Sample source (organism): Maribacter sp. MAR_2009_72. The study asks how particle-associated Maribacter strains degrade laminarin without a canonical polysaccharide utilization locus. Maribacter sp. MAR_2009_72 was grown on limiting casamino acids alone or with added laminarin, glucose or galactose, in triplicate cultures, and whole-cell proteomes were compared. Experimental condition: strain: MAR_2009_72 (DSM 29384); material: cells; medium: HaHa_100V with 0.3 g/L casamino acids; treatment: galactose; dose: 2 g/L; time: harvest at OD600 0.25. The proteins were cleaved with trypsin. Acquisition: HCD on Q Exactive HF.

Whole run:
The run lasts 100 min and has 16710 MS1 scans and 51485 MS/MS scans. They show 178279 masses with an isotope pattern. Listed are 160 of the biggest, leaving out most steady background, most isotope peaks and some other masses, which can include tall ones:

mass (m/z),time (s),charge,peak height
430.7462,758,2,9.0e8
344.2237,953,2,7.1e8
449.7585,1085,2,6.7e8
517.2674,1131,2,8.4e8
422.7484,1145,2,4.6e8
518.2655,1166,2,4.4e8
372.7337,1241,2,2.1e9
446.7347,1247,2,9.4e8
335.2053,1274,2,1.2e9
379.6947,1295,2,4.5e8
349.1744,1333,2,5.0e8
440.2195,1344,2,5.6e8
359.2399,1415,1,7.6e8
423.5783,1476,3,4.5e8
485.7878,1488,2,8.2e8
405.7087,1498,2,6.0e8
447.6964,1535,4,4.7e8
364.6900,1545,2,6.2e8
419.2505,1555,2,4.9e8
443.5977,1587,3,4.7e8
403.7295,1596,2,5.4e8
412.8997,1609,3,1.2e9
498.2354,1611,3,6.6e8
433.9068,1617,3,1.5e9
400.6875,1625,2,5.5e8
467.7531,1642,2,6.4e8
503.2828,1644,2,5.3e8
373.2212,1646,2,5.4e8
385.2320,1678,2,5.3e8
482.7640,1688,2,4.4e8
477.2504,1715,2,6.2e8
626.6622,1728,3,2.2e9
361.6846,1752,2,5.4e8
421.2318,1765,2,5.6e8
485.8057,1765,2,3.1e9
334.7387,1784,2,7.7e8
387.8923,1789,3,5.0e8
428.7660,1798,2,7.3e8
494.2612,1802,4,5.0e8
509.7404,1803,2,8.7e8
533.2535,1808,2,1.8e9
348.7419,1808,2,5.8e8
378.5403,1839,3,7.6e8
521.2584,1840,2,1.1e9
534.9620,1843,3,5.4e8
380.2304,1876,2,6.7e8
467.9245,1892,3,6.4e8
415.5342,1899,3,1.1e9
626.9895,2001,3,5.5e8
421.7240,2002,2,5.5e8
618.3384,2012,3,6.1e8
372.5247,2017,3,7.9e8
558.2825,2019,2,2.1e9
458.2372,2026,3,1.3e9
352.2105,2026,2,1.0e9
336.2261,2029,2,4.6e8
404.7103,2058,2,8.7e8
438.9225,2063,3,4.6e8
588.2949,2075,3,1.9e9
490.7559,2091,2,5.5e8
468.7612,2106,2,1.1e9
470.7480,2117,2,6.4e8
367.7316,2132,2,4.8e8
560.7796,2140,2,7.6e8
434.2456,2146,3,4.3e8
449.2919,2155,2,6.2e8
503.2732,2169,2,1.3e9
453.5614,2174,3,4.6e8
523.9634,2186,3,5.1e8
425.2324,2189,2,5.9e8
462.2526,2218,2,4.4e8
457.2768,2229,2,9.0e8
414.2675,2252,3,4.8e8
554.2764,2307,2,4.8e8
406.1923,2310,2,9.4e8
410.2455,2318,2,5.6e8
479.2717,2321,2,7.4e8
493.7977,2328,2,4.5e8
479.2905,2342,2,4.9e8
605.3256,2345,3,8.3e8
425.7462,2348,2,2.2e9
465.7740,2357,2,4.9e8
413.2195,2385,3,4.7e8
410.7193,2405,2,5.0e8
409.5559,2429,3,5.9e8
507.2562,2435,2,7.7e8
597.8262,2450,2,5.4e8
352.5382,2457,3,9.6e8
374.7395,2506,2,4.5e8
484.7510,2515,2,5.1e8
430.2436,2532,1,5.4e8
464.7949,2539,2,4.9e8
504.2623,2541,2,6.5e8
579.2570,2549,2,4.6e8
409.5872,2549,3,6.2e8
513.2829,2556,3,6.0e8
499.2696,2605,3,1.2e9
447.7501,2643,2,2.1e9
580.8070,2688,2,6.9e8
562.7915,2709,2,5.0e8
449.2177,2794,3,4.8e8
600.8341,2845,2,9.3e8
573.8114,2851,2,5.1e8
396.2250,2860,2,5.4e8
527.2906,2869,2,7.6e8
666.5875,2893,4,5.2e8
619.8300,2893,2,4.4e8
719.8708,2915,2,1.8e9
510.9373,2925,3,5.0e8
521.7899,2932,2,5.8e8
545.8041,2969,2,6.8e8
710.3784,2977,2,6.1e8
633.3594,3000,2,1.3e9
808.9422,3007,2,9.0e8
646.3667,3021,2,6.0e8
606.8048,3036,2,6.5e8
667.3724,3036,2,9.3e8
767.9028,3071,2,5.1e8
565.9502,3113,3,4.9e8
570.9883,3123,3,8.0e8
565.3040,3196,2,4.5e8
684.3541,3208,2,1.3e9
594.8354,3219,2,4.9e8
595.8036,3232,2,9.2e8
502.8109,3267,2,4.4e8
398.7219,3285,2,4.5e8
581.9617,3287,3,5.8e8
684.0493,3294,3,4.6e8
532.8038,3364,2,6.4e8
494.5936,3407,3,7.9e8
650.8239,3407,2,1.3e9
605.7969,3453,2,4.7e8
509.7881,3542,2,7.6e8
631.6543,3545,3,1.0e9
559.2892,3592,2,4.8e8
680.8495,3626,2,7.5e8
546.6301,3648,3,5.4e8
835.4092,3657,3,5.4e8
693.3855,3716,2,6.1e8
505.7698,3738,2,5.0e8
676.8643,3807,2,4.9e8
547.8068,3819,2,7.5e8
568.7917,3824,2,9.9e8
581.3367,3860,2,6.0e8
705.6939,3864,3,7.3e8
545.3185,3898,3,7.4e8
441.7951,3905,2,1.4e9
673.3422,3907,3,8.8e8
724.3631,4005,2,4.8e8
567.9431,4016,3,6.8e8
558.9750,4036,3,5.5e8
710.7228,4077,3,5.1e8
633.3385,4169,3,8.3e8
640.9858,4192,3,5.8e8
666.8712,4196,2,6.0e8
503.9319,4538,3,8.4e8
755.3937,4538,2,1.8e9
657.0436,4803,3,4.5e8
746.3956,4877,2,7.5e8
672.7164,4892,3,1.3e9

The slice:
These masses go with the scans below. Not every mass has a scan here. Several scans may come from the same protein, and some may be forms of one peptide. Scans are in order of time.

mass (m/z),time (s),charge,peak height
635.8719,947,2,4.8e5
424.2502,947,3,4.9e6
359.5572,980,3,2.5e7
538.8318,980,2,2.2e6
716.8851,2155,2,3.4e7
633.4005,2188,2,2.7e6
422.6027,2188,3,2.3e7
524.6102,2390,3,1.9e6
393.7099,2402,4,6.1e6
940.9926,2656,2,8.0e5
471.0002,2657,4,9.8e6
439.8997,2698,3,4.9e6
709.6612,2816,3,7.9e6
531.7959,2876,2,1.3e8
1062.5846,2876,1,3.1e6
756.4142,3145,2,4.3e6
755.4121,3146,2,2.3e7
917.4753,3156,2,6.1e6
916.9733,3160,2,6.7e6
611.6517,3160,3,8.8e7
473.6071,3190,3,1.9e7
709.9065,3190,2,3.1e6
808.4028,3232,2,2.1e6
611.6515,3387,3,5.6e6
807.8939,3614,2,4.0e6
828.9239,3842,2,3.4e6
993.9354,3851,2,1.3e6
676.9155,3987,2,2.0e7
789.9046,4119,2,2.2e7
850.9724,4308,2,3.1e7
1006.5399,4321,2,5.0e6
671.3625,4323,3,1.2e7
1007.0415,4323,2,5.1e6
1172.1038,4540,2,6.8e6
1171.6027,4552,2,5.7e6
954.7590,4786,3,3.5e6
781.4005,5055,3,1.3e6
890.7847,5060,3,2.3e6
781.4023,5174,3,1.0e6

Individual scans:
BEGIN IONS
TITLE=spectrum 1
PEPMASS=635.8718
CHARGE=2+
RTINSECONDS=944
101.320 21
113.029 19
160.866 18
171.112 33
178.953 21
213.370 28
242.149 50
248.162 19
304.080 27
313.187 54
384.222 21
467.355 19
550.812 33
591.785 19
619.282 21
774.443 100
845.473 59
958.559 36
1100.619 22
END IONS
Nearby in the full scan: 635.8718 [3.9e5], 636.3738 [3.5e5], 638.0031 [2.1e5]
Peaks accounted for: 171.112 b2, 242.149 b3, 248.162 y2, 313.187 b4, 550.812 y11^2+, 774.443 y7, 845.473 y8, 958.559 y9, 1100.619 y11
Candidates, best first:
* VAAAIAPAKTETK (confident, 99%)

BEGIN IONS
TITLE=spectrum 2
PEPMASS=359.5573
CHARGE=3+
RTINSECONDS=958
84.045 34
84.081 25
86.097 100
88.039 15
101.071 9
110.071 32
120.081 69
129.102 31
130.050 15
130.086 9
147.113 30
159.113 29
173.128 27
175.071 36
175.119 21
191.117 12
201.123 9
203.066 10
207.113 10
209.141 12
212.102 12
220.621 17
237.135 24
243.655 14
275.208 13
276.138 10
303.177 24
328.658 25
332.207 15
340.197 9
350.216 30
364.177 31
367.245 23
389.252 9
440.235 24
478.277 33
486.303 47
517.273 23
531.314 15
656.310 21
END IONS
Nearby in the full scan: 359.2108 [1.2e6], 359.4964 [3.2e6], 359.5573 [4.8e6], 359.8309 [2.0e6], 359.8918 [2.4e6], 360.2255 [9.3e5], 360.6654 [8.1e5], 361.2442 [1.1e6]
Peaks accounted for: 84.045 immonium Q-NH3, 84.081 immonium K-NH3, 86.097 immonium L/I, 101.071 immonium Q, 110.071 immonium H, 129.102 y1-H2O, 130.086 y1-NH3, 147.113 y1, 209.141 a2, 237.135 b2, 243.655 y4^2+, 275.208 y2, 332.207 b3-H2O, 340.197 internal PNK, 350.216 b3, 389.252 y3, 478.277 b4, 486.303 y4
Candidates, best first:
* HVIQLPNKK (confident, 99%)

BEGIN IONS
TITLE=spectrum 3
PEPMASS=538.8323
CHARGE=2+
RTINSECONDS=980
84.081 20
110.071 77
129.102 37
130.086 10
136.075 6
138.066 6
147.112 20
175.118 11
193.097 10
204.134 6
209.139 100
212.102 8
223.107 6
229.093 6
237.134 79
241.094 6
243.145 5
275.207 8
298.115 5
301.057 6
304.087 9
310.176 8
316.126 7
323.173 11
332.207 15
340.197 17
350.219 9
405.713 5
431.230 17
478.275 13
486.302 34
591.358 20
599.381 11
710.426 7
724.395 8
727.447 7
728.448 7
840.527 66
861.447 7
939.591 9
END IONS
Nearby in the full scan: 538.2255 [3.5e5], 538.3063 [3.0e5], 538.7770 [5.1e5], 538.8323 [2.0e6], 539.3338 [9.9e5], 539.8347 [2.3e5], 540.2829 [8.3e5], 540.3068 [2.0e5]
Same neutral mass as scan 2, in a different charge state and at about the same time. Shared peaks include scan 2's b2, b3, b4, y1, y2 and y4.
Peaks accounted for: 84.081 immonium K-NH3, 110.071 immonium H, 129.102 y1-H2O, 130.086 y1-NH3, 147.112 y1, 209.139 a2, 212.102 internal PN, 237.134 b2, 243.145 internal NK, 275.207 y2, 332.207 b3-H2O, 340.197 internal PNK, 350.219 b3, 478.275 b4, 486.302 y4, 591.358 b5, 599.381 y5, 727.447 y6, 840.527 y7, 939.591 y8
Candidates, best first:
* HVIQLPNKK (confident, 99%)

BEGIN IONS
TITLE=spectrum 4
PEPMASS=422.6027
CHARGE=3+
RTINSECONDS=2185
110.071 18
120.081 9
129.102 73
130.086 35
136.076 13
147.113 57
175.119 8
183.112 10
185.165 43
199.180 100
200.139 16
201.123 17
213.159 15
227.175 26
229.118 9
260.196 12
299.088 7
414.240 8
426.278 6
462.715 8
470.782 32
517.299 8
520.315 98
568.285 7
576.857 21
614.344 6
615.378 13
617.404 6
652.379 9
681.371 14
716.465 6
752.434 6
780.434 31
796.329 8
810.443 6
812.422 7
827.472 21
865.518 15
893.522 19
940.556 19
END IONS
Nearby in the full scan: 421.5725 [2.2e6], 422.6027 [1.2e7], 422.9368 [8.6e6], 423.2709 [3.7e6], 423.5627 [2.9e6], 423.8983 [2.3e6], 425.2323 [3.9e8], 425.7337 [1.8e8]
Peaks accounted for: 129.102 y1-H2O, 130.086 y1-NH3, 147.113 y1, 185.165 internal IV-CO, 199.180 a2, 213.159 internal IV, 227.175 b2, 260.196 y2, 414.240 y7^2+, 426.278 internal VLGR, 470.782 y8^2+, 517.299 y4, 520.315 y9^2+, 576.857 y10^2+, 614.344 y5, 752.434 y6-H2O, 810.443 y7-NH3, 827.472 y7, 940.556 y8
Candidates, best first:
* IIVLGRPEQIK (confident, 99%)

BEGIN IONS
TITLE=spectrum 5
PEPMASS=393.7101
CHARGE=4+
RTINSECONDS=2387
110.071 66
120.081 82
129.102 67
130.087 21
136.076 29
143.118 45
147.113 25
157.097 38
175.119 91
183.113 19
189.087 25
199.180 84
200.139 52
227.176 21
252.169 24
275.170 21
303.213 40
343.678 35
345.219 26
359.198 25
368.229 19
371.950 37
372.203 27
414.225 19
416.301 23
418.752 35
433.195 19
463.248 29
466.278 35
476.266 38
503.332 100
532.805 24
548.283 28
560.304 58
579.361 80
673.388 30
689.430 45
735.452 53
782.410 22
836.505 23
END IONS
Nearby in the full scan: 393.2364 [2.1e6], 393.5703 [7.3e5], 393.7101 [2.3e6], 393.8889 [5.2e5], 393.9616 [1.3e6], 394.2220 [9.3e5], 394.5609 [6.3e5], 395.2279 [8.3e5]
Peaks accounted for: 110.071 immonium H, 120.081 immonium F, 157.097 a2, 175.119 y1, 200.139 y3-NH3^2+, 252.169 y4^2+, 303.213 y2, 345.219 y6^2+, 371.950 y13^4+, 372.203 y13^4+ isotope, 414.225 y11^3+, 416.301 y3, 433.195 b8-H2O^2+, 463.248 y12^3+, 503.332 y4, 689.430 y6
Candidates, best first:
* SPFDHEGISVSIKR (confident, 99%)

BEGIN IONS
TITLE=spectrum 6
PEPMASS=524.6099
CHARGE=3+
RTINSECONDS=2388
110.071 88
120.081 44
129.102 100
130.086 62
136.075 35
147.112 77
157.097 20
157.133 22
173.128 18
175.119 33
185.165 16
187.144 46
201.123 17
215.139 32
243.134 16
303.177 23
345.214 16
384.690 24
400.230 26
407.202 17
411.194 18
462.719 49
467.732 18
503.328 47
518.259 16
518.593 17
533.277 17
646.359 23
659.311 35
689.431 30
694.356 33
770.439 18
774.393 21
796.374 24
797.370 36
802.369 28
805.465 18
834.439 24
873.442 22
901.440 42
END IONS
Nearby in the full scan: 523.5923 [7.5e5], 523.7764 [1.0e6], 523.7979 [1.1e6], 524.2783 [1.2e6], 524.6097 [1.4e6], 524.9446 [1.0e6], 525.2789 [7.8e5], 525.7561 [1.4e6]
The same neutral mass as scan 5, in a different charge state and at about the same time. Shared peaks include that scan's y1, y4, y6 and y6^2+.
Peaks accounted for: 110.071 immonium H, 120.081 immonium F, 157.097 a2, 175.119 y1, 345.214 y6^2+, 503.328 y4, 689.431 y6
Candidates, best first:
* SPFDHEGISVSIKR (tentative, 60%)
* anything else (tentative, 40%)

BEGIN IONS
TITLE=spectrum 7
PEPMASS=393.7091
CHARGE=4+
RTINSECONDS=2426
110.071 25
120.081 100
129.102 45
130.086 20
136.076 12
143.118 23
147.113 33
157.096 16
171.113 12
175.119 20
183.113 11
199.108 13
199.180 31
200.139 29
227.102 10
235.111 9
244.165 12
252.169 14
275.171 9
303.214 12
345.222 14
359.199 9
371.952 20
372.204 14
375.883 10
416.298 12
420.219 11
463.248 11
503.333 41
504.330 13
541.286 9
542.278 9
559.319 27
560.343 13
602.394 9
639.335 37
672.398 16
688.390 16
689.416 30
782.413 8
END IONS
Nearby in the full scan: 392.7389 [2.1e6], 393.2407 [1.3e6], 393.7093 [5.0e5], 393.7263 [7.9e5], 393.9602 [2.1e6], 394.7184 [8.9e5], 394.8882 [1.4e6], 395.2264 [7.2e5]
Same precursor as scan 5. Recurring here: scan 5's y1, y2, y3, y4, y4^2+, y6^2+, y12^3+ and y13^4+.
Peaks accounted for: 110.071 immonium H, 120.081 immonium F, 143.118 internal GI-CO, 157.096 a2, 171.113 internal GI, 175.119 y1, 200.139 y3-NH3^2+, 252.169 y4^2+, 303.214 y2, 345.222 y6^2+, 371.952 y13^4+, 372.204 y13^4+ isotope, 375.883 y10^3+, 416.298 y3, 463.248 y12^3+, 503.333 y4, 602.394 y5, 672.398 y6-NH3
Candidates, best first:
* SPFDHEGISVSIKR (confident, 99%)

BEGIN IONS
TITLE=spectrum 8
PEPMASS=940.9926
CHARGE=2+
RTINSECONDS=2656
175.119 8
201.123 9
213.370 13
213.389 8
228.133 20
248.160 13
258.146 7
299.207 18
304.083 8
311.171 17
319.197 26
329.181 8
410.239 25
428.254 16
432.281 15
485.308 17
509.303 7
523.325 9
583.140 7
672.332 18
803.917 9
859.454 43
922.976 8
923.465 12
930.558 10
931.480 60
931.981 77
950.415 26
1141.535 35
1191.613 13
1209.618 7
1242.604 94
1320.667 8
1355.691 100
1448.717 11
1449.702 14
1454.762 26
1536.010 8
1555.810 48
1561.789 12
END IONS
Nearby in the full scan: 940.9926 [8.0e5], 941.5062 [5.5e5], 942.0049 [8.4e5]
Peaks accounted for: 248.160 y2, 319.197 y3, 432.281 y4, 672.332 b6, 930.558 y8, 931.480 prec-H2O^2+, 931.981 prec-NH3^2+, 950.415 b8, 1191.613 b10, 1448.717 b12, 1561.789 b13
Candidates, best first:
* ETGRLDYDKIQEIATK with an M+1 precursor (fairly confident, 90%)

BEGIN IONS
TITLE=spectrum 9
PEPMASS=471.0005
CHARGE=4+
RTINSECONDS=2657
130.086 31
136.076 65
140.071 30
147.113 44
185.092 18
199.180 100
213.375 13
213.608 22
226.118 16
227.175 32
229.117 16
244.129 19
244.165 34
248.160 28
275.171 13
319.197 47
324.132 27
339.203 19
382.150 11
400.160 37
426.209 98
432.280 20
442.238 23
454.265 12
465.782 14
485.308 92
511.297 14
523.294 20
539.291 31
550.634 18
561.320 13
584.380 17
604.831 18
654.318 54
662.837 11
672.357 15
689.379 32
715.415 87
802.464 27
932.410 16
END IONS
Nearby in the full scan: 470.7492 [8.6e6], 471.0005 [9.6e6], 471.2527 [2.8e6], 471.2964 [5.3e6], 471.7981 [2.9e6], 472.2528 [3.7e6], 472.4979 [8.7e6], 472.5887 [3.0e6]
Peaks accounted for: 130.086 y1-NH3, 136.076 immonium Y, 147.113 y1, 213.608 b4-H2O^2+, 229.117 internal LD, 244.129 internal DK, 248.160 y2, 319.197 y3, 426.209 b4-H2O, 432.280 y4, 442.238 internal GRLD, 465.782 y8^2+, 523.294 y9^2+, 539.291 b5-H2O, 550.634 y14^3+, 561.320 y5, 604.831 y10^2+, 654.318 b6-H2O, 672.357 y6-NH3, 689.379 y6, 802.464 y7, 932.410 b8-H2O
Candidates, best first:
* ETGRLDYDKIQEIATK with an M+1 precursor (confident, 99%)

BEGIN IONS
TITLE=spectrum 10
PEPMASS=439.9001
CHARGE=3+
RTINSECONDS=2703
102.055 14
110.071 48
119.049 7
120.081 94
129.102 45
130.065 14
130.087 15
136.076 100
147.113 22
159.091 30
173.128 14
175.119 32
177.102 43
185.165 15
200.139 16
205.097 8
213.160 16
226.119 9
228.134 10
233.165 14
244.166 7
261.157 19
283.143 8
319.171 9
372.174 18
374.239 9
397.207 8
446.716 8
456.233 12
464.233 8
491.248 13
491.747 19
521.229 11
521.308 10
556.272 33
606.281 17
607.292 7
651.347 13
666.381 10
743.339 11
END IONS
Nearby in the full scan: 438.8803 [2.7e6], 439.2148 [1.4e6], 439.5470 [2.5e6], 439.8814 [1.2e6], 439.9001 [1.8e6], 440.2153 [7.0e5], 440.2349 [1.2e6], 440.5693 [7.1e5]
Peaks accounted for: 120.081 immonium F, 129.102 y1-H2O, 130.087 y1-NH3, 136.076 immonium Y, 147.113 y1, 226.119 b2-NH3, 261.157 y2, 374.239 y3, 521.308 y4
Candidates, best first:
* KNDYIYFINK (confident, 99%)

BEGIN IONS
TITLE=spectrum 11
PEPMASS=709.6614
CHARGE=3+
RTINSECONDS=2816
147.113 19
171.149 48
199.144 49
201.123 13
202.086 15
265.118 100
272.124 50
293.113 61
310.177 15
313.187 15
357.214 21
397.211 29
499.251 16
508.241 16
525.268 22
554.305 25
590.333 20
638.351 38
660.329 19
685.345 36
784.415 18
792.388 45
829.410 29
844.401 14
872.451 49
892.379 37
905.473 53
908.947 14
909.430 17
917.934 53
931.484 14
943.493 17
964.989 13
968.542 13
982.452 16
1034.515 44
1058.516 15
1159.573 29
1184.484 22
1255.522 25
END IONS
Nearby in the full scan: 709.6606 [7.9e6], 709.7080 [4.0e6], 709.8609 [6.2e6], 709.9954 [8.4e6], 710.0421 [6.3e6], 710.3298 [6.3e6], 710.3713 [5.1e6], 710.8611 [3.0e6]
Peaks accounted for: 147.113 y1, 265.118 a2, 293.113 b2, 310.177 y2, 313.187 internal AIQ, 397.211 y3, 508.241 y4-NH3, 525.268 y4, 638.351 y5, 844.401 y14^2+, 872.451 y7, 917.934 y15^2+, 943.493 y8, 982.452 y16^2+, 1058.516 y9, 1184.484 b9, 1255.522 b10
Candidates, best first:
* YEFSREEQDAYAIQSYK (confident, 99%)
Likely interfering peptide: VVISAPSKDAPMFVMGVNHK (3+), giving 199.144 b2, 554.305 y5, 685.345 y6, 784.415 y7, 931.484 y8, 968.542 b10, 1159.573 y10

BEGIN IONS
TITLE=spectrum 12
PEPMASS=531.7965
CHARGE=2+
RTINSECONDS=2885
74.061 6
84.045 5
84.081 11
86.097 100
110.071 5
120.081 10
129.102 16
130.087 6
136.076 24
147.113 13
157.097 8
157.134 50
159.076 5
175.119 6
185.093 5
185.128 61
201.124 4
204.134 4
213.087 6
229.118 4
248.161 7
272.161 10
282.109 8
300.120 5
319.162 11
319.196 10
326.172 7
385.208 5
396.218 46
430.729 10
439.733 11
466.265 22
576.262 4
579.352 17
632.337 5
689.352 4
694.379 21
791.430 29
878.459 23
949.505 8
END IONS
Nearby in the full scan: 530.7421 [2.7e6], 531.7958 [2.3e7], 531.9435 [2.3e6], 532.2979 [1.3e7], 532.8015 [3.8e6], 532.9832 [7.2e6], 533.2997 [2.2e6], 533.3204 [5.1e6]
Peaks accounted for: 74.061 immonium T, 84.081 immonium K-NH3, 86.097 immonium L/I, 120.081 immonium F, 129.102 y1-H2O, 130.087 y1-NH3, 147.113 y1, 157.097 internal SP-CO, 157.134 a2, 159.076 internal AS, 185.093 internal SP, 185.128 b2, 201.124 internal DI-CO, 213.087 internal PD, 229.118 internal DI, 248.161 y2, 272.161 b3, 282.109 internal SPD-H2O, 300.120 internal SPD, 319.196 y3, 326.172 internal PDI, 396.218 y7^2+, 430.729 y8-H2O^2+, 439.733 y8^2+, 466.265 y4, 579.352 y5, 694.379 y6, 791.430 y7, 878.459 y8, 949.505 y9
Candidates, best first:
* LASPDIFATK (confident, 99%)

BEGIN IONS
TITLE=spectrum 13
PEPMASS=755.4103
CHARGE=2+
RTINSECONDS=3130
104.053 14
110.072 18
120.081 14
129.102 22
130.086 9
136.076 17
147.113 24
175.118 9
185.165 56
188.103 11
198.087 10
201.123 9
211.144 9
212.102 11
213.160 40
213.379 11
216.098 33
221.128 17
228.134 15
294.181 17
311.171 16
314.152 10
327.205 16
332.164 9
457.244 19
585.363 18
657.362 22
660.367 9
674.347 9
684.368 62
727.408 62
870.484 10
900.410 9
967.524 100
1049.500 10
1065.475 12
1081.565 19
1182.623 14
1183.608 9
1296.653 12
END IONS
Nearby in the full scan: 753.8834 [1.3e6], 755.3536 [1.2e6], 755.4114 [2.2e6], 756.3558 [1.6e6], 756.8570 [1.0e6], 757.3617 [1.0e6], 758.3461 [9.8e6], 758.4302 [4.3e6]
Peaks accounted for: 120.081 immonium F, 129.102 y1-H2O, 130.086 y1-NH3, 136.076 immonium Y, 147.113 y1, 185.165 a2, 188.103 internal NT-CO, 198.087 internal NT-H2O, 201.123 internal SL, 212.102 internal NP, 213.160 b2, 216.098 internal NT, 228.134 internal LN, 294.181 y2, 311.171 internal PNV, 327.205 b3, 457.244 y3, 657.362 y5, 674.347 internal PNVSLY, 967.524 y8, 1081.565 y9, 1182.623 y10, 1296.653 y11
Candidates, best first:
* VLNTNPNVSLYFK with an M+1 precursor (confident, 99%)

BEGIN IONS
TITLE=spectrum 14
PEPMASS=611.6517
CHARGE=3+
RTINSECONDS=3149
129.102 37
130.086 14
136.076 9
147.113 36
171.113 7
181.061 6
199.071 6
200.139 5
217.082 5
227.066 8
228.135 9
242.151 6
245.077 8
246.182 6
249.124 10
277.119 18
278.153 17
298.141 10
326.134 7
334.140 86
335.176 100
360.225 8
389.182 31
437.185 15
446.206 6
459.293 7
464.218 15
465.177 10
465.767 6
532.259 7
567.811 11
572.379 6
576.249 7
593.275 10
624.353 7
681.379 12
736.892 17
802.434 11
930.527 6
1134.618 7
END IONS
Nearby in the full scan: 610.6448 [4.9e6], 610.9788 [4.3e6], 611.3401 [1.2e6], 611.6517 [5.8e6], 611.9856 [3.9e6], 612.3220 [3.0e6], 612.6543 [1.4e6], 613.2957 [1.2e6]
Peaks accounted for: 129.102 y1-H2O, 130.086 y1-NH3, 147.113 y1, 217.082 a2, 227.066 b2-H2O, 245.077 b2, 246.182 y2, 326.134 b3-H2O, 360.225 y3, 459.293 y4, 465.767 y8^2+, 567.811 y10^2+, 572.379 y5, 624.353 y11^2+, 681.379 y12^2+, 736.892 y13-NH3^2+, 802.434 y7, 930.527 y8, 1134.618 y10
Candidates, best first:
* EDVQNLGFKDDIVNVK (confident, 99%)

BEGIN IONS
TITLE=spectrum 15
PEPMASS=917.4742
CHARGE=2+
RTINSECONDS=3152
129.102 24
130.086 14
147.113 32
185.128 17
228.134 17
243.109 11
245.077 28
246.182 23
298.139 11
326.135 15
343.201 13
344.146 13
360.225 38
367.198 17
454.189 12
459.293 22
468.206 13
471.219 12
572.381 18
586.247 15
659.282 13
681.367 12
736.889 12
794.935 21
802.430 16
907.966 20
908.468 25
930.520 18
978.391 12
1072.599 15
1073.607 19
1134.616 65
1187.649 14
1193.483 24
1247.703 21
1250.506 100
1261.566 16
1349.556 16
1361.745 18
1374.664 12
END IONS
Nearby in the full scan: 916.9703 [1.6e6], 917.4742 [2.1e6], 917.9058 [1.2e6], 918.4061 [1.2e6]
Peaks accounted for: 129.102 y1-H2O, 130.086 y1-NH3, 147.113 y1, 228.134 internal VQ, 243.109 internal QN, 245.077 b2, 246.182 y2, 326.135 b3-H2O, 343.201 y3-NH3, 344.146 b3, 360.225 y3, 454.189 b4-H2O, 459.293 y4, 572.381 y5, 586.247 b5, 681.367 y12^2+, 736.889 y13-NH3^2+, 794.935 y14^2+, 802.430 y7, 907.966 prec-H2O^2+, 908.468 prec-NH3^2+, 930.520 y8, 1134.616 y10, 1247.703 y11, 1261.566 b11, 1361.745 y12, 1374.664 b12
Candidates, best first:
* EDVQNLGFKDDIVNVK with an M+1 precursor (confident, 99%)

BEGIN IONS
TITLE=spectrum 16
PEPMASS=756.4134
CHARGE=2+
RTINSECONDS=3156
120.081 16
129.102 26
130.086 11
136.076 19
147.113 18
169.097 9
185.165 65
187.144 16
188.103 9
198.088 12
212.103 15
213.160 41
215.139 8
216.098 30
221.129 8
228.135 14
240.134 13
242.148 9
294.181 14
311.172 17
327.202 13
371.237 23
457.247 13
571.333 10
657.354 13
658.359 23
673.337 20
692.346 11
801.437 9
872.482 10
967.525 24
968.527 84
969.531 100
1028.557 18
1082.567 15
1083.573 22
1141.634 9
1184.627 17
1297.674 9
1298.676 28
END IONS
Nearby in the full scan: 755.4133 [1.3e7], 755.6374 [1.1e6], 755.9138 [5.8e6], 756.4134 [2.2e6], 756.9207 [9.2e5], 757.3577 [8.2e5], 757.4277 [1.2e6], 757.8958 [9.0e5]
Peaks accounted for: 120.081 immonium F, 129.102 y1-H2O, 130.086 y1-NH3, 136.076 immonium Y, 147.113 y1, 185.165 a2, 213.160 b2, 294.181 y2, 311.172 internal PNV, 327.202 b3, 457.247 y3, 967.525 y8, 968.527 y8 isotope, 969.531 y8 2nd isotope
Candidates, best first:
* VLNTNPNVSLYFK with an M+3 precursor (fairly confident, 90%)
* VLNTN(+0.98)PNVSLYFK with an M+2 precursor (doubtful, 10%)

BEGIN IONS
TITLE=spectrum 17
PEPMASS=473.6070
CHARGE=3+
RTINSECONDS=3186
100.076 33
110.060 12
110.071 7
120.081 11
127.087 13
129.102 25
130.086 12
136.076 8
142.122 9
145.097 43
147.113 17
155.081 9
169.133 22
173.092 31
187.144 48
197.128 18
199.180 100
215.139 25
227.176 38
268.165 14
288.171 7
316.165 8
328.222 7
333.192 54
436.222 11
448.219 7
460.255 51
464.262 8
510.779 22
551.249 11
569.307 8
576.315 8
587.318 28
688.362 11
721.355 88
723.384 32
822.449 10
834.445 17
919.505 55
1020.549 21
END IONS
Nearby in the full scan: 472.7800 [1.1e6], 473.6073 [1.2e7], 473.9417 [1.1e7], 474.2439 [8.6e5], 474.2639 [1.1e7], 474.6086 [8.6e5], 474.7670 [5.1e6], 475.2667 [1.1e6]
Peaks accounted for: 120.081 immonium F, 129.102 y1-H2O, 130.086 y1-NH3, 145.097 a2, 147.113 y1, 155.081 b2-H2O, 169.133 internal PV-CO, 173.092 b2, 187.144 internal TI-CO, 197.128 internal PV, 215.139 internal TI, 268.165 b3-H2O, 316.165 y2-NH3, 328.222 internal TII, 333.192 y2, 448.219 y3, 460.255 y7^2+, 510.779 y8^2+, 576.315 y4, 587.318 internal PVFKD, 723.384 y5, 822.449 y6, 919.505 y7, 1020.549 y8
Candidates, best first:
* ATIITPVFKDWK (confident, 99%)
Likely interfering peptide: LLGIDMGTK (2+), giving 227.176 b2, 436.222 y4, 551.249 y5, 721.355 y7, 834.445 y8

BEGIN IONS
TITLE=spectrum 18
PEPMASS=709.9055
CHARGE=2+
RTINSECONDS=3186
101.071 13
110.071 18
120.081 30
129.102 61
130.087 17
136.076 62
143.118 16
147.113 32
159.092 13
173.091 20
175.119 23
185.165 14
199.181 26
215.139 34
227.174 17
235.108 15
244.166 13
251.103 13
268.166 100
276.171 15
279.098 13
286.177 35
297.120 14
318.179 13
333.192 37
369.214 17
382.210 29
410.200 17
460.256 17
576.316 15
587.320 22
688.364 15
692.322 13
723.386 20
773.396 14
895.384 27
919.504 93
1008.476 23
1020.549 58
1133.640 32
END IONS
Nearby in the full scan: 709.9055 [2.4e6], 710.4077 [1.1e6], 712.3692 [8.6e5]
The same neutral mass as scan 17, in a different charge state and at about the same time. The peaks in common include that scan's b2, y1, y2, y4, y5, y7, y7^2+ and y8.
Peaks accounted for: 120.081 immonium F, 129.102 y1-H2O, 130.087 y1-NH3, 147.113 y1, 159.092 immonium W, 173.091 b2, 199.181 internal II-CO, 215.139 internal TI, 227.174 internal II, 268.166 b3-H2O, 276.171 internal FK, 286.177 b3, 333.192 y2, 460.256 y7^2+, 576.316 y4, 587.320 internal PVFKD, 723.386 y5, 773.396 internal PVFKDW, 919.504 y7, 1020.549 y8, 1133.640 y9
Candidates, best first:
* ATIITPVFKDWK (confident, 99%)

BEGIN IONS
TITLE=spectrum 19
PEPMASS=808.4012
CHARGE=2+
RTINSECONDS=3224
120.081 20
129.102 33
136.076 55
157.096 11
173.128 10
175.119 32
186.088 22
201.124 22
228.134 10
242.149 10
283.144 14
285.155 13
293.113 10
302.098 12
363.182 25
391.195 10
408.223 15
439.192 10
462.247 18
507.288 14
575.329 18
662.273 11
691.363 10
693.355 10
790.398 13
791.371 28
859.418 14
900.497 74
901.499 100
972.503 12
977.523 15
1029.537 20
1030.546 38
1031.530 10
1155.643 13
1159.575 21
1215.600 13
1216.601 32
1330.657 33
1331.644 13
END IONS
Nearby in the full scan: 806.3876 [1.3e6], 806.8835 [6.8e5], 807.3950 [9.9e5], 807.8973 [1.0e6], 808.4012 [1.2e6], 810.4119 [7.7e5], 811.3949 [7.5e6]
Peaks accounted for: 129.102 a2, 157.096 b2, 175.119 y1, 285.155 b3, 363.182 y3, 439.192 b5-NH3, 462.247 y4, 575.329 y5, 900.497 y8, 901.499 y8 isotope, 1029.537 y9, 1030.546 y9 isotope, 1215.600 y11, 1216.601 y11 isotope
Candidates, best first:
* VGQNGEEPIDIVGMR with an M+2 precursor (leaning, 70%)
* VGQN(+0.98)GEEPIDIVGMR with an M+1 precursor (doubtful, 30%)

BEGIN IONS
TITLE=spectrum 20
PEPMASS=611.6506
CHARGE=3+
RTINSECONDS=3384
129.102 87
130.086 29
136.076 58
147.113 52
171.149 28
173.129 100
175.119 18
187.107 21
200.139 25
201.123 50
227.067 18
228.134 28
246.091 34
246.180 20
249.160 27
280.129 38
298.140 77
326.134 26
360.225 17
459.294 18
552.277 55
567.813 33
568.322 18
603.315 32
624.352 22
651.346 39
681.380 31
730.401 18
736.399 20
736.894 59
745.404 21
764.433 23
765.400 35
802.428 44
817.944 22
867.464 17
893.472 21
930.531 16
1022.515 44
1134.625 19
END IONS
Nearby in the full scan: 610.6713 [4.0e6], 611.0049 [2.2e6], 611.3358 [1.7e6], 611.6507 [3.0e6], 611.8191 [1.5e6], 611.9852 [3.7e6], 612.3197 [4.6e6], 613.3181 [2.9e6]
Same precursor as scan 14, but 4 min later. Recurring here: scan 14's y3, y4, y7, y8, y10, y10^2+, y11^2+ and y12^2+.
Peaks accounted for: 129.102 y1-H2O, 130.086 y1-NH3, 147.113 y1, 227.067 b2-H2O, 246.180 y2, 326.134 b3-H2O, 360.225 y3, 459.294 y4, 567.813 y10^2+, 624.352 y11^2+, 681.380 y12^2+, 736.399 y13-H2O^2+, 736.894 y13-NH3^2+, 745.404 y13^2+, 802.428 y7, 930.531 y8, 1134.625 y10
Candidates, best first:
* EDVQNLGFKDDIVNVK (confident, 99%)

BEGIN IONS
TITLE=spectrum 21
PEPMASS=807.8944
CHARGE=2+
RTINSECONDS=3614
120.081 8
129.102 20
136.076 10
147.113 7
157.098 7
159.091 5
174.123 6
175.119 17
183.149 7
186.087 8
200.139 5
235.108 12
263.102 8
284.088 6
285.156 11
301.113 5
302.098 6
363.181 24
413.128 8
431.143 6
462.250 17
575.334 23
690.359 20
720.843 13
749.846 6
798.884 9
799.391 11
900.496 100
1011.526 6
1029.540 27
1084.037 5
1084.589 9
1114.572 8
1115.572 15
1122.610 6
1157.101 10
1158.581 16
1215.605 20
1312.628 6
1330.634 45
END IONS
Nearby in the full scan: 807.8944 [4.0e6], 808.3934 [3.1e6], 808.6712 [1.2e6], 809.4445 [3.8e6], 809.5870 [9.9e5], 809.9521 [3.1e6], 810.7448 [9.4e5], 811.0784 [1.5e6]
Peaks accounted for: 129.102 a2, 157.098 b2, 175.119 y1, 186.087 internal GQ, 284.088 internal N(+0.98)GE-H2O, 285.156 b3, 301.113 internal GQN(+0.98), 302.098 internal N(+0.98)GE, 363.181 y3, 431.143 internal N(+0.98)GEE, 462.250 y4, 575.334 y5, 690.359 y6, 720.843 y13-H2O^2+, 749.846 y14-NH3^2+, 798.884 prec-H2O^2+, 799.391 prec-H2O^2+ isotope, 900.496 y8, 1011.526 y9-H2O, 1029.540 y9, 1158.581 y10, 1215.605 y11, 1312.628 y12-H2O, 1330.634 y12
Candidates, best first:
* VGQN(+0.98)GEEPIDIVGMR (confident, 99%)

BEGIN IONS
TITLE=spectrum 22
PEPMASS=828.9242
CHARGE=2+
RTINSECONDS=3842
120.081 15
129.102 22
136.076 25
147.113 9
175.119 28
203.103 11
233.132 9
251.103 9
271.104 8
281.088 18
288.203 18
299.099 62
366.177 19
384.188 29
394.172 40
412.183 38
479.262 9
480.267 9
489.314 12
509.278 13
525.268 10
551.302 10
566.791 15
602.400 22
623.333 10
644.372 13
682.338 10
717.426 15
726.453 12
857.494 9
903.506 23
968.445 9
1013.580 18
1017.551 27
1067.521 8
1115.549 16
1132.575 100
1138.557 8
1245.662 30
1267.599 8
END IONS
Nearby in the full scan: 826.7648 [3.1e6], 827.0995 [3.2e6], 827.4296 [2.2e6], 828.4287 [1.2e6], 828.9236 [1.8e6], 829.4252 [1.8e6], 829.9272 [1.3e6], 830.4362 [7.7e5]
Peaks accounted for: no ion series assigned
Candidates, best first: none found

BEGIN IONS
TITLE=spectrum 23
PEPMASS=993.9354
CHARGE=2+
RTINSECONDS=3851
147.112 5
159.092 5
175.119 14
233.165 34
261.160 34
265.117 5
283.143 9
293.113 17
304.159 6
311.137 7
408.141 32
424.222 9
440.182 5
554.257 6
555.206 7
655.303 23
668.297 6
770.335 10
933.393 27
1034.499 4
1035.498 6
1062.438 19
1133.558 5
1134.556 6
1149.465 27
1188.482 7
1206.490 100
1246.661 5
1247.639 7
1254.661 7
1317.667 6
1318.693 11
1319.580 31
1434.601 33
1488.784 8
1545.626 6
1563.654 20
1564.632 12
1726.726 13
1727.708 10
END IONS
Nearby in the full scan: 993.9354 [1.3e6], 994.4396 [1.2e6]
Peaks accounted for: 175.119 y1, 233.165 a2, 261.160 b2, 265.117 internal YE-CO, 283.143 internal FY-CO, 293.113 internal YE, 304.159 y2, 311.137 internal FY, 408.141 internal YED, 424.222 b3, 440.182 internal FYE, 554.257 y4, 555.206 internal FYED, 655.303 y5, 668.297 b5, 770.335 y6, 933.393 y7, 1062.438 y8, 1149.465 y9, 1188.482 y10-H2O, 1206.490 y10, 1319.580 y11, 1434.601 y12, 1545.626 y13-H2O, 1563.654 y13, 1726.726 y14
Candidates, best first:
* LFYEDLGSEYDTSYER (confident, 99%)

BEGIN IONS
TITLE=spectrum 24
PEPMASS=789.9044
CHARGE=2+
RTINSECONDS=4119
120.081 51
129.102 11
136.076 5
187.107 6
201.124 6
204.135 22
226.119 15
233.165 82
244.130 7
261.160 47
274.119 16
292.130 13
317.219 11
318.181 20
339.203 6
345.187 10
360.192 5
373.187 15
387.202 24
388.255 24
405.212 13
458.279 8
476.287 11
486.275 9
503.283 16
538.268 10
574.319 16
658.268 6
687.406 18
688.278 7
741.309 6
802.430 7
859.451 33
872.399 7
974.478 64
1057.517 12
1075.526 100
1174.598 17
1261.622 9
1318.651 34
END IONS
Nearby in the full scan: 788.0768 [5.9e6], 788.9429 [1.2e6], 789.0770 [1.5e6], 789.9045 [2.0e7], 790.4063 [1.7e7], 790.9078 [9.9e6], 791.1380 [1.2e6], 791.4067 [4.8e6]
Peaks accounted for: no ion series assigned
Candidates, best first: unidentified

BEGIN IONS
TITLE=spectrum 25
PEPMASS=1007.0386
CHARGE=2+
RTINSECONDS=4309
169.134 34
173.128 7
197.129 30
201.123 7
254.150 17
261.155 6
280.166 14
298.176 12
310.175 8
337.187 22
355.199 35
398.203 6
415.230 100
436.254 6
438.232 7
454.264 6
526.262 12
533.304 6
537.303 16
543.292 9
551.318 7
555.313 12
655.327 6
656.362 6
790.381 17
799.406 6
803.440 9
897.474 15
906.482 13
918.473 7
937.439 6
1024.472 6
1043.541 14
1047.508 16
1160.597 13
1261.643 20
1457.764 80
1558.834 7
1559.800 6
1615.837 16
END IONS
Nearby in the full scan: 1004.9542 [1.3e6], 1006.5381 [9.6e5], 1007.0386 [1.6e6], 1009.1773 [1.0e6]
Peaks accounted for: 169.134 internal PV-CO, 173.128 a2, 197.129 internal PV, 201.123 b2, 254.150 internal PVG, 261.155 y2, 280.166 b3-H2O, 298.176 b3, 355.199 internal TPVG, 398.203 y4-NH3, 415.230 y4, 436.254 b5-H2O, 454.264 b5, 526.262 y5-NH3, 537.303 b6-H2O, 543.292 y5, 551.318 internal PVGTPV, 555.313 b6, 655.327 internal PVTIED, 656.362 y6, 799.406 y15-H2O^2+, 803.440 y7, 897.474 y17-H2O^2+, 906.482 y17^2+, 918.473 y8, 1047.508 y9, 1160.597 y10, 1261.643 y11, 1457.764 y13, 1558.834 y14, 1615.837 y15
Candidates, best first:
* VTPVGTPVTIEDFLQPGNK with an M+1 precursor (confident, 99%)

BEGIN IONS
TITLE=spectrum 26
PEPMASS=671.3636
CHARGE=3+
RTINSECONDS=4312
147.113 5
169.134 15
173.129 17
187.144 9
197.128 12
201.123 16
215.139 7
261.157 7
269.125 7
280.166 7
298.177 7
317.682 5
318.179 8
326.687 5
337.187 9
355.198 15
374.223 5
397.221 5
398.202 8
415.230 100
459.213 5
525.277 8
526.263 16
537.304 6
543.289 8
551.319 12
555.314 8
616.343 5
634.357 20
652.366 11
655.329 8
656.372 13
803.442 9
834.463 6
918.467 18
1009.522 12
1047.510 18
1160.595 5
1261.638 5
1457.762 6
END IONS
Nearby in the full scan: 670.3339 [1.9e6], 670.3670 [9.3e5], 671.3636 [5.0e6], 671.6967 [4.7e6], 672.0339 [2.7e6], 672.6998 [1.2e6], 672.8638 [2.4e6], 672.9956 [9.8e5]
Peaks accounted for: 147.113 y1, 169.134 internal PV-CO, 173.129 a2, 187.144 internal TI-CO, 197.128 internal PV, 201.123 b2, 215.139 internal TI, 261.157 y2, 269.125 internal PGN, 280.166 b3-H2O, 298.177 b3, 318.179 y3, 355.198 internal TPVG, 397.221 y4-H2O, 398.202 y4-NH3, 415.230 y4, 526.263 y5-NH3, 537.304 b6-H2O, 543.289 y5, 551.319 internal PVGTPV, 555.314 b6, 634.357 b7-H2O, 652.366 b7, 655.329 internal PVTIED, 656.372 y6, 803.442 y7, 918.467 y8, 1047.510 y9, 1160.595 y10, 1261.638 y11, 1457.762 y13
Candidates, best first:
* VTPVGTPVTIEDFLQPGNK (confident, 99%)

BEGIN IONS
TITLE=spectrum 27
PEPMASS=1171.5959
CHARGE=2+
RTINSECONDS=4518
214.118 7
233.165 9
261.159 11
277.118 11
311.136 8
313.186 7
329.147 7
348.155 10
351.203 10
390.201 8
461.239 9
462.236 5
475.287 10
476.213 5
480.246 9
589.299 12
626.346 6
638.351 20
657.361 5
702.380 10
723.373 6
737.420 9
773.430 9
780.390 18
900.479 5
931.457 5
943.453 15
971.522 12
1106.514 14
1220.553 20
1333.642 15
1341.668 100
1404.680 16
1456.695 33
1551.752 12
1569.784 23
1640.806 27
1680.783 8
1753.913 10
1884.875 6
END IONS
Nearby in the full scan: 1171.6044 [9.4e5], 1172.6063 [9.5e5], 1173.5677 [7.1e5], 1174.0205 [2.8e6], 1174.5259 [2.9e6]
Peaks accounted for: 233.165 a2, 261.159 b2, 277.118 internal FE, 311.136 internal EAQ-H2O, 313.186 internal AQL, 329.147 internal EAQ, 348.155 internal FEA, 390.201 b3, 461.239 b4, 475.287 y5, 476.213 internal FEAQ, 589.299 b5, 638.351 y6, 702.380 b6, 737.420 y7, 900.479 y8, 971.522 y9, 1341.668 y13, 1456.695 y14, 1551.752 y15-H2O, 1569.784 y15, 1640.806 y16, 1753.913 y17
Candidates, best first:
* LFEAQLALDPSADAYVYGGTLK (confident, 99%)
Likely interfering peptide: VNNEGFEFALNYYGGSVEGFK (2+), giving 214.118 b2, 351.203 y3, 480.246 y4, 780.390 y8, 943.453 y9, 1106.514 y10, 1220.553 y11, 1333.642 y12, 1404.680 y13, 1680.783 y15, 1884.875 y17

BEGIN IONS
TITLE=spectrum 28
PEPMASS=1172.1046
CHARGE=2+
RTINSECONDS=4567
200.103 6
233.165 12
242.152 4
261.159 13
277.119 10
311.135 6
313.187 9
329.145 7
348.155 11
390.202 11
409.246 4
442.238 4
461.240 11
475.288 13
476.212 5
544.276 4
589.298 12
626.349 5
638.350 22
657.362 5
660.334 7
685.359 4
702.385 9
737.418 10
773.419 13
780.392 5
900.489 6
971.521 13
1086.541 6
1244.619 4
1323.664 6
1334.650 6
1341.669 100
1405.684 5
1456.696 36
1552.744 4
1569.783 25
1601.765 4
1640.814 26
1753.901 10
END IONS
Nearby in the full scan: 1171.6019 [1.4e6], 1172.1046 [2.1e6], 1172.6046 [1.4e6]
Peaks accounted for: 200.103 internal AQ, 233.165 a2, 242.152 internal QL, 261.159 b2, 277.119 internal FE, 311.135 internal EAQ-H2O, 313.187 internal AQL, 329.145 internal EAQ, 348.155 internal FEA, 390.202 b3, 461.240 b4, 475.288 y5, 476.212 internal FEAQ, 589.298 b5, 638.350 y6, 685.359 b6-NH3, 702.385 b6, 737.418 y7, 773.419 b7, 900.489 y8, 971.521 y9, 1086.541 y10, 1244.619 y12, 1323.664 y13-H2O, 1341.669 y13, 1456.696 y14, 1552.744 y15-NH3, 1569.783 y15, 1640.814 y16, 1753.901 y17
Candidates, best first:
* LFEAQLALDPSADAYVYGGTLK with an M+1 precursor (confident, 99%)

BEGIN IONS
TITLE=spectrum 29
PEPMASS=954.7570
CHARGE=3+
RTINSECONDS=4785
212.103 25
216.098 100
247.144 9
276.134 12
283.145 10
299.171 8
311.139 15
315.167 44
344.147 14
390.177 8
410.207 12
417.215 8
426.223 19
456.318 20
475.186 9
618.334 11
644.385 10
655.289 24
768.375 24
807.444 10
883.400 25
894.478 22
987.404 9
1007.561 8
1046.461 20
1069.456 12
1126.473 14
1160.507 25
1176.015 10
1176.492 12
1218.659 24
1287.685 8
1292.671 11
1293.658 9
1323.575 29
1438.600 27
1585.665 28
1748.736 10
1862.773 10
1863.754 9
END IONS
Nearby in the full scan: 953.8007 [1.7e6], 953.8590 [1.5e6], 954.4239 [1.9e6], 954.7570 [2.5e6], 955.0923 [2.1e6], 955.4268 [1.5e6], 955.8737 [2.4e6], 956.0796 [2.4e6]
Peaks accounted for: 216.098 b2, 247.144 internal VF, 276.134 internal FQ, 283.145 internal FY-CO, 311.139 internal FY, 315.167 b3, 390.177 internal FQN, 410.207 internal VFY, 426.223 y3, 655.289 y5, 768.375 y6, 883.400 y7, 987.404 y15-NH3^2+, 1046.461 y8, 1069.456 y16^2+, 1160.507 y9, 1323.575 y10, 1438.600 y11, 1585.665 y12, 1748.736 y13, 1862.773 y14
Candidates, best first:
* TNVFYVFQNYFDYNYDINDNHR with an M+1 precursor (confident, 99%)

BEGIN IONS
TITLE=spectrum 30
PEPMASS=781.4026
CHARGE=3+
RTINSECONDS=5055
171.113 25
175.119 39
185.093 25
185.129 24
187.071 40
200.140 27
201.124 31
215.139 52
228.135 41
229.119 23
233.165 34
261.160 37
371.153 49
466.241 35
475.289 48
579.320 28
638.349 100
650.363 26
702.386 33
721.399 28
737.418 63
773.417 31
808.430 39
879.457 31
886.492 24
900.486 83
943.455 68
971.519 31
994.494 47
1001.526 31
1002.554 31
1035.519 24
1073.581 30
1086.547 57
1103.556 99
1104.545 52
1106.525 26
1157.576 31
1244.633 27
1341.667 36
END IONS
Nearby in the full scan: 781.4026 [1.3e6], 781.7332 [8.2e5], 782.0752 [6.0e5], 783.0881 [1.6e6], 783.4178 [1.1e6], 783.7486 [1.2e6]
Same neutral mass as scan 27, at another charge, but 9 min later. The peaks in common include that scan's b2, b6, y5, y6, y7, y8, y9 and y13.
Peaks accounted for: 185.093 internal PS, 185.129 internal LA, 187.071 internal AD, 201.124 y4-NH3^2+, 215.139 internal TL, 229.119 internal LD, 233.165 a2, 261.160 b2, 371.153 internal DPSA, 475.289 y5, 638.349 y6, 702.386 b6, 737.418 y7, 773.417 b7, 886.492 b8, 900.486 y8, 971.519 y9, 1001.526 b9, 1086.547 y10, 1106.525 y21-NH3^2+, 1157.576 y11, 1244.633 y12, 1341.667 y13
Candidates, best first:
* LFEAQLALDPSADAYVYGGTLK (confident, 99%)

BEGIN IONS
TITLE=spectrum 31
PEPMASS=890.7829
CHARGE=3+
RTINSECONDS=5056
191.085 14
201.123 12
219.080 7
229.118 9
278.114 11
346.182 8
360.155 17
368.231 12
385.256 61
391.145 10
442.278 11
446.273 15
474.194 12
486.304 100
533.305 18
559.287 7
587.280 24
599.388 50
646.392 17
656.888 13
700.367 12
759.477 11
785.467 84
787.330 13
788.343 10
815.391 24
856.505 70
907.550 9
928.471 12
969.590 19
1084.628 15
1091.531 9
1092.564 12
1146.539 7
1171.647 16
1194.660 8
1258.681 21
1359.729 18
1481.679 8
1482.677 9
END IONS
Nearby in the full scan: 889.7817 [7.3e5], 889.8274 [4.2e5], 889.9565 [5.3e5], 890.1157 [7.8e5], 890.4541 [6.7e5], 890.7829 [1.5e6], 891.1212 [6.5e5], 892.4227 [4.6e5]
Peaks accounted for: 191.085 a2, 201.123 internal ID-CO, 219.080 b2, 229.118 internal ID, 360.155 internal PFD, 368.231 y3-NH3, 385.256 y3, 391.145 internal TSSD, 486.304 y4, 587.280 internal PFDNL, 599.388 y5, 700.367 internal PFDNLI, 785.467 y6, 856.505 y7, 969.590 y8, 1171.647 y10, 1258.681 y11, 1359.729 y12
Candidates, best first:
* SMPFDNLIDLYTSSDIAWLTPIR with an M+2 precursor (fairly confident, 95%)

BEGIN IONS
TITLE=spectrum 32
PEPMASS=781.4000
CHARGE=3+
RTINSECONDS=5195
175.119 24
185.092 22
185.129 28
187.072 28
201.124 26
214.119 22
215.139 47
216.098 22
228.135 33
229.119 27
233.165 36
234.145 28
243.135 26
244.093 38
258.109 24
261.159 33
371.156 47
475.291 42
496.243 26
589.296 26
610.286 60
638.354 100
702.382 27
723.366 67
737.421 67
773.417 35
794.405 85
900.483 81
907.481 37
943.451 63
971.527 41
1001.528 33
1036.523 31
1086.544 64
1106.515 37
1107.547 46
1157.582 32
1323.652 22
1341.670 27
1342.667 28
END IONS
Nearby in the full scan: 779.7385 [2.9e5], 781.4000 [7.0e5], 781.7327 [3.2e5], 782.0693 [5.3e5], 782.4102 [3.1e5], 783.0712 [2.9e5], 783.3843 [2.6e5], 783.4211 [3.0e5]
The same neutral mass as scan 27, in a different charge state, but 11 min later. The peaks in common include scan 27's b5, b6, y5, y6, y7, y8, y9 and y13.
Peaks accounted for: 185.092 internal PS, 185.129 internal LA, 187.072 internal AD, 201.124 y4-NH3^2+, 215.139 internal TL, 216.098 internal GGT, 229.119 internal LD, 233.165 a2, 258.109 internal ADA, 261.159 b2, 371.156 internal DPSA, 475.291 y5, 589.296 b5, 638.354 y6, 702.382 b6, 737.421 y7, 773.417 b7, 900.483 y8, 971.527 y9, 1001.528 b9, 1086.544 y10, 1157.582 y11, 1323.652 y13-H2O, 1341.670 y13, 1342.667 y13 isotope
Candidates, best first:
* LFEAQLALDPSADAYVYGGTLK (confident, 99%)

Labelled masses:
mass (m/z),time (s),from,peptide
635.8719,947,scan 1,VAAAIAPAKTETK
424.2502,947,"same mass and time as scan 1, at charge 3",VAAAIAPAKTETK
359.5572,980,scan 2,HVIQLPNKK
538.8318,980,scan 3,HVIQLPNKK
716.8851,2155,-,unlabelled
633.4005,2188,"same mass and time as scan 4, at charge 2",IIVLGRPEQIK
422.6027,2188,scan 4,IIVLGRPEQIK
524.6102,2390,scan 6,SPFDHEGISVSIKR (uncertain)
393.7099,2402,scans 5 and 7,SPFDHEGISVSIKR
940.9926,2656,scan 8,ETGRLDYDKIQEIATK with an M+1 precursor
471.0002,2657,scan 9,ETGRLDYDKIQEIATK with an M+1 precursor
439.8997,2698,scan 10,KNDYIYFINK
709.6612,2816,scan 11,YEFSREEQDAYAIQSYK
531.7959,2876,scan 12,LASPDIFATK
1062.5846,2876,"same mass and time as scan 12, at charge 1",LASPDIFATK
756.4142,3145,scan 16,VLNTNPNVSLYFK with an M+3 precursor
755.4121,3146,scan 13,VLNTNPNVSLYFK with an M+1 precursor
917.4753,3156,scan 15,EDVQNLGFKDDIVNVK with an M+1 precursor
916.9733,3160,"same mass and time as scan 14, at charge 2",EDVQNLGFKDDIVNVK
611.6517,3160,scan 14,EDVQNLGFKDDIVNVK
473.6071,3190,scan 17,ATIITPVFKDWK
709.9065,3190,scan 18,ATIITPVFKDWK
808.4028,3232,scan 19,VGQNGEEPIDIVGMR with an M+2 precursor (uncertain)
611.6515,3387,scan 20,EDVQNLGFKDDIVNVK
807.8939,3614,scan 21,VGQN(+0.98)GEEPIDIVGMR
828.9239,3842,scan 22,unlabelled
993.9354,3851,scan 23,LFYEDLGSEYDTSYER
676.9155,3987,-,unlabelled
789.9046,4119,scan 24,unlabelled
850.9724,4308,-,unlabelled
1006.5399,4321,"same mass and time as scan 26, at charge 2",VTPVGTPVTIEDFLQPGNK
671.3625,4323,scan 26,VTPVGTPVTIEDFLQPGNK
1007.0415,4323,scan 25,VTPVGTPVTIEDFLQPGNK with an M+1 precursor
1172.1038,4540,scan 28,LFEAQLALDPSADAYVYGGTLK with an M+1 precursor
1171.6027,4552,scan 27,LFEAQLALDPSADAYVYGGTLK
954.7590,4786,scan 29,TNVFYVFQNYFDYNYDINDNHR with an M+1 precursor
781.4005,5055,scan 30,LFEAQLALDPSADAYVYGGTLK
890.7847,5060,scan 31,SMPFDNLIDLYTSSDIAWLTPIR with an M+2 precursor
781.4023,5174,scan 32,LFEAQLALDPSADAYVYGGTLK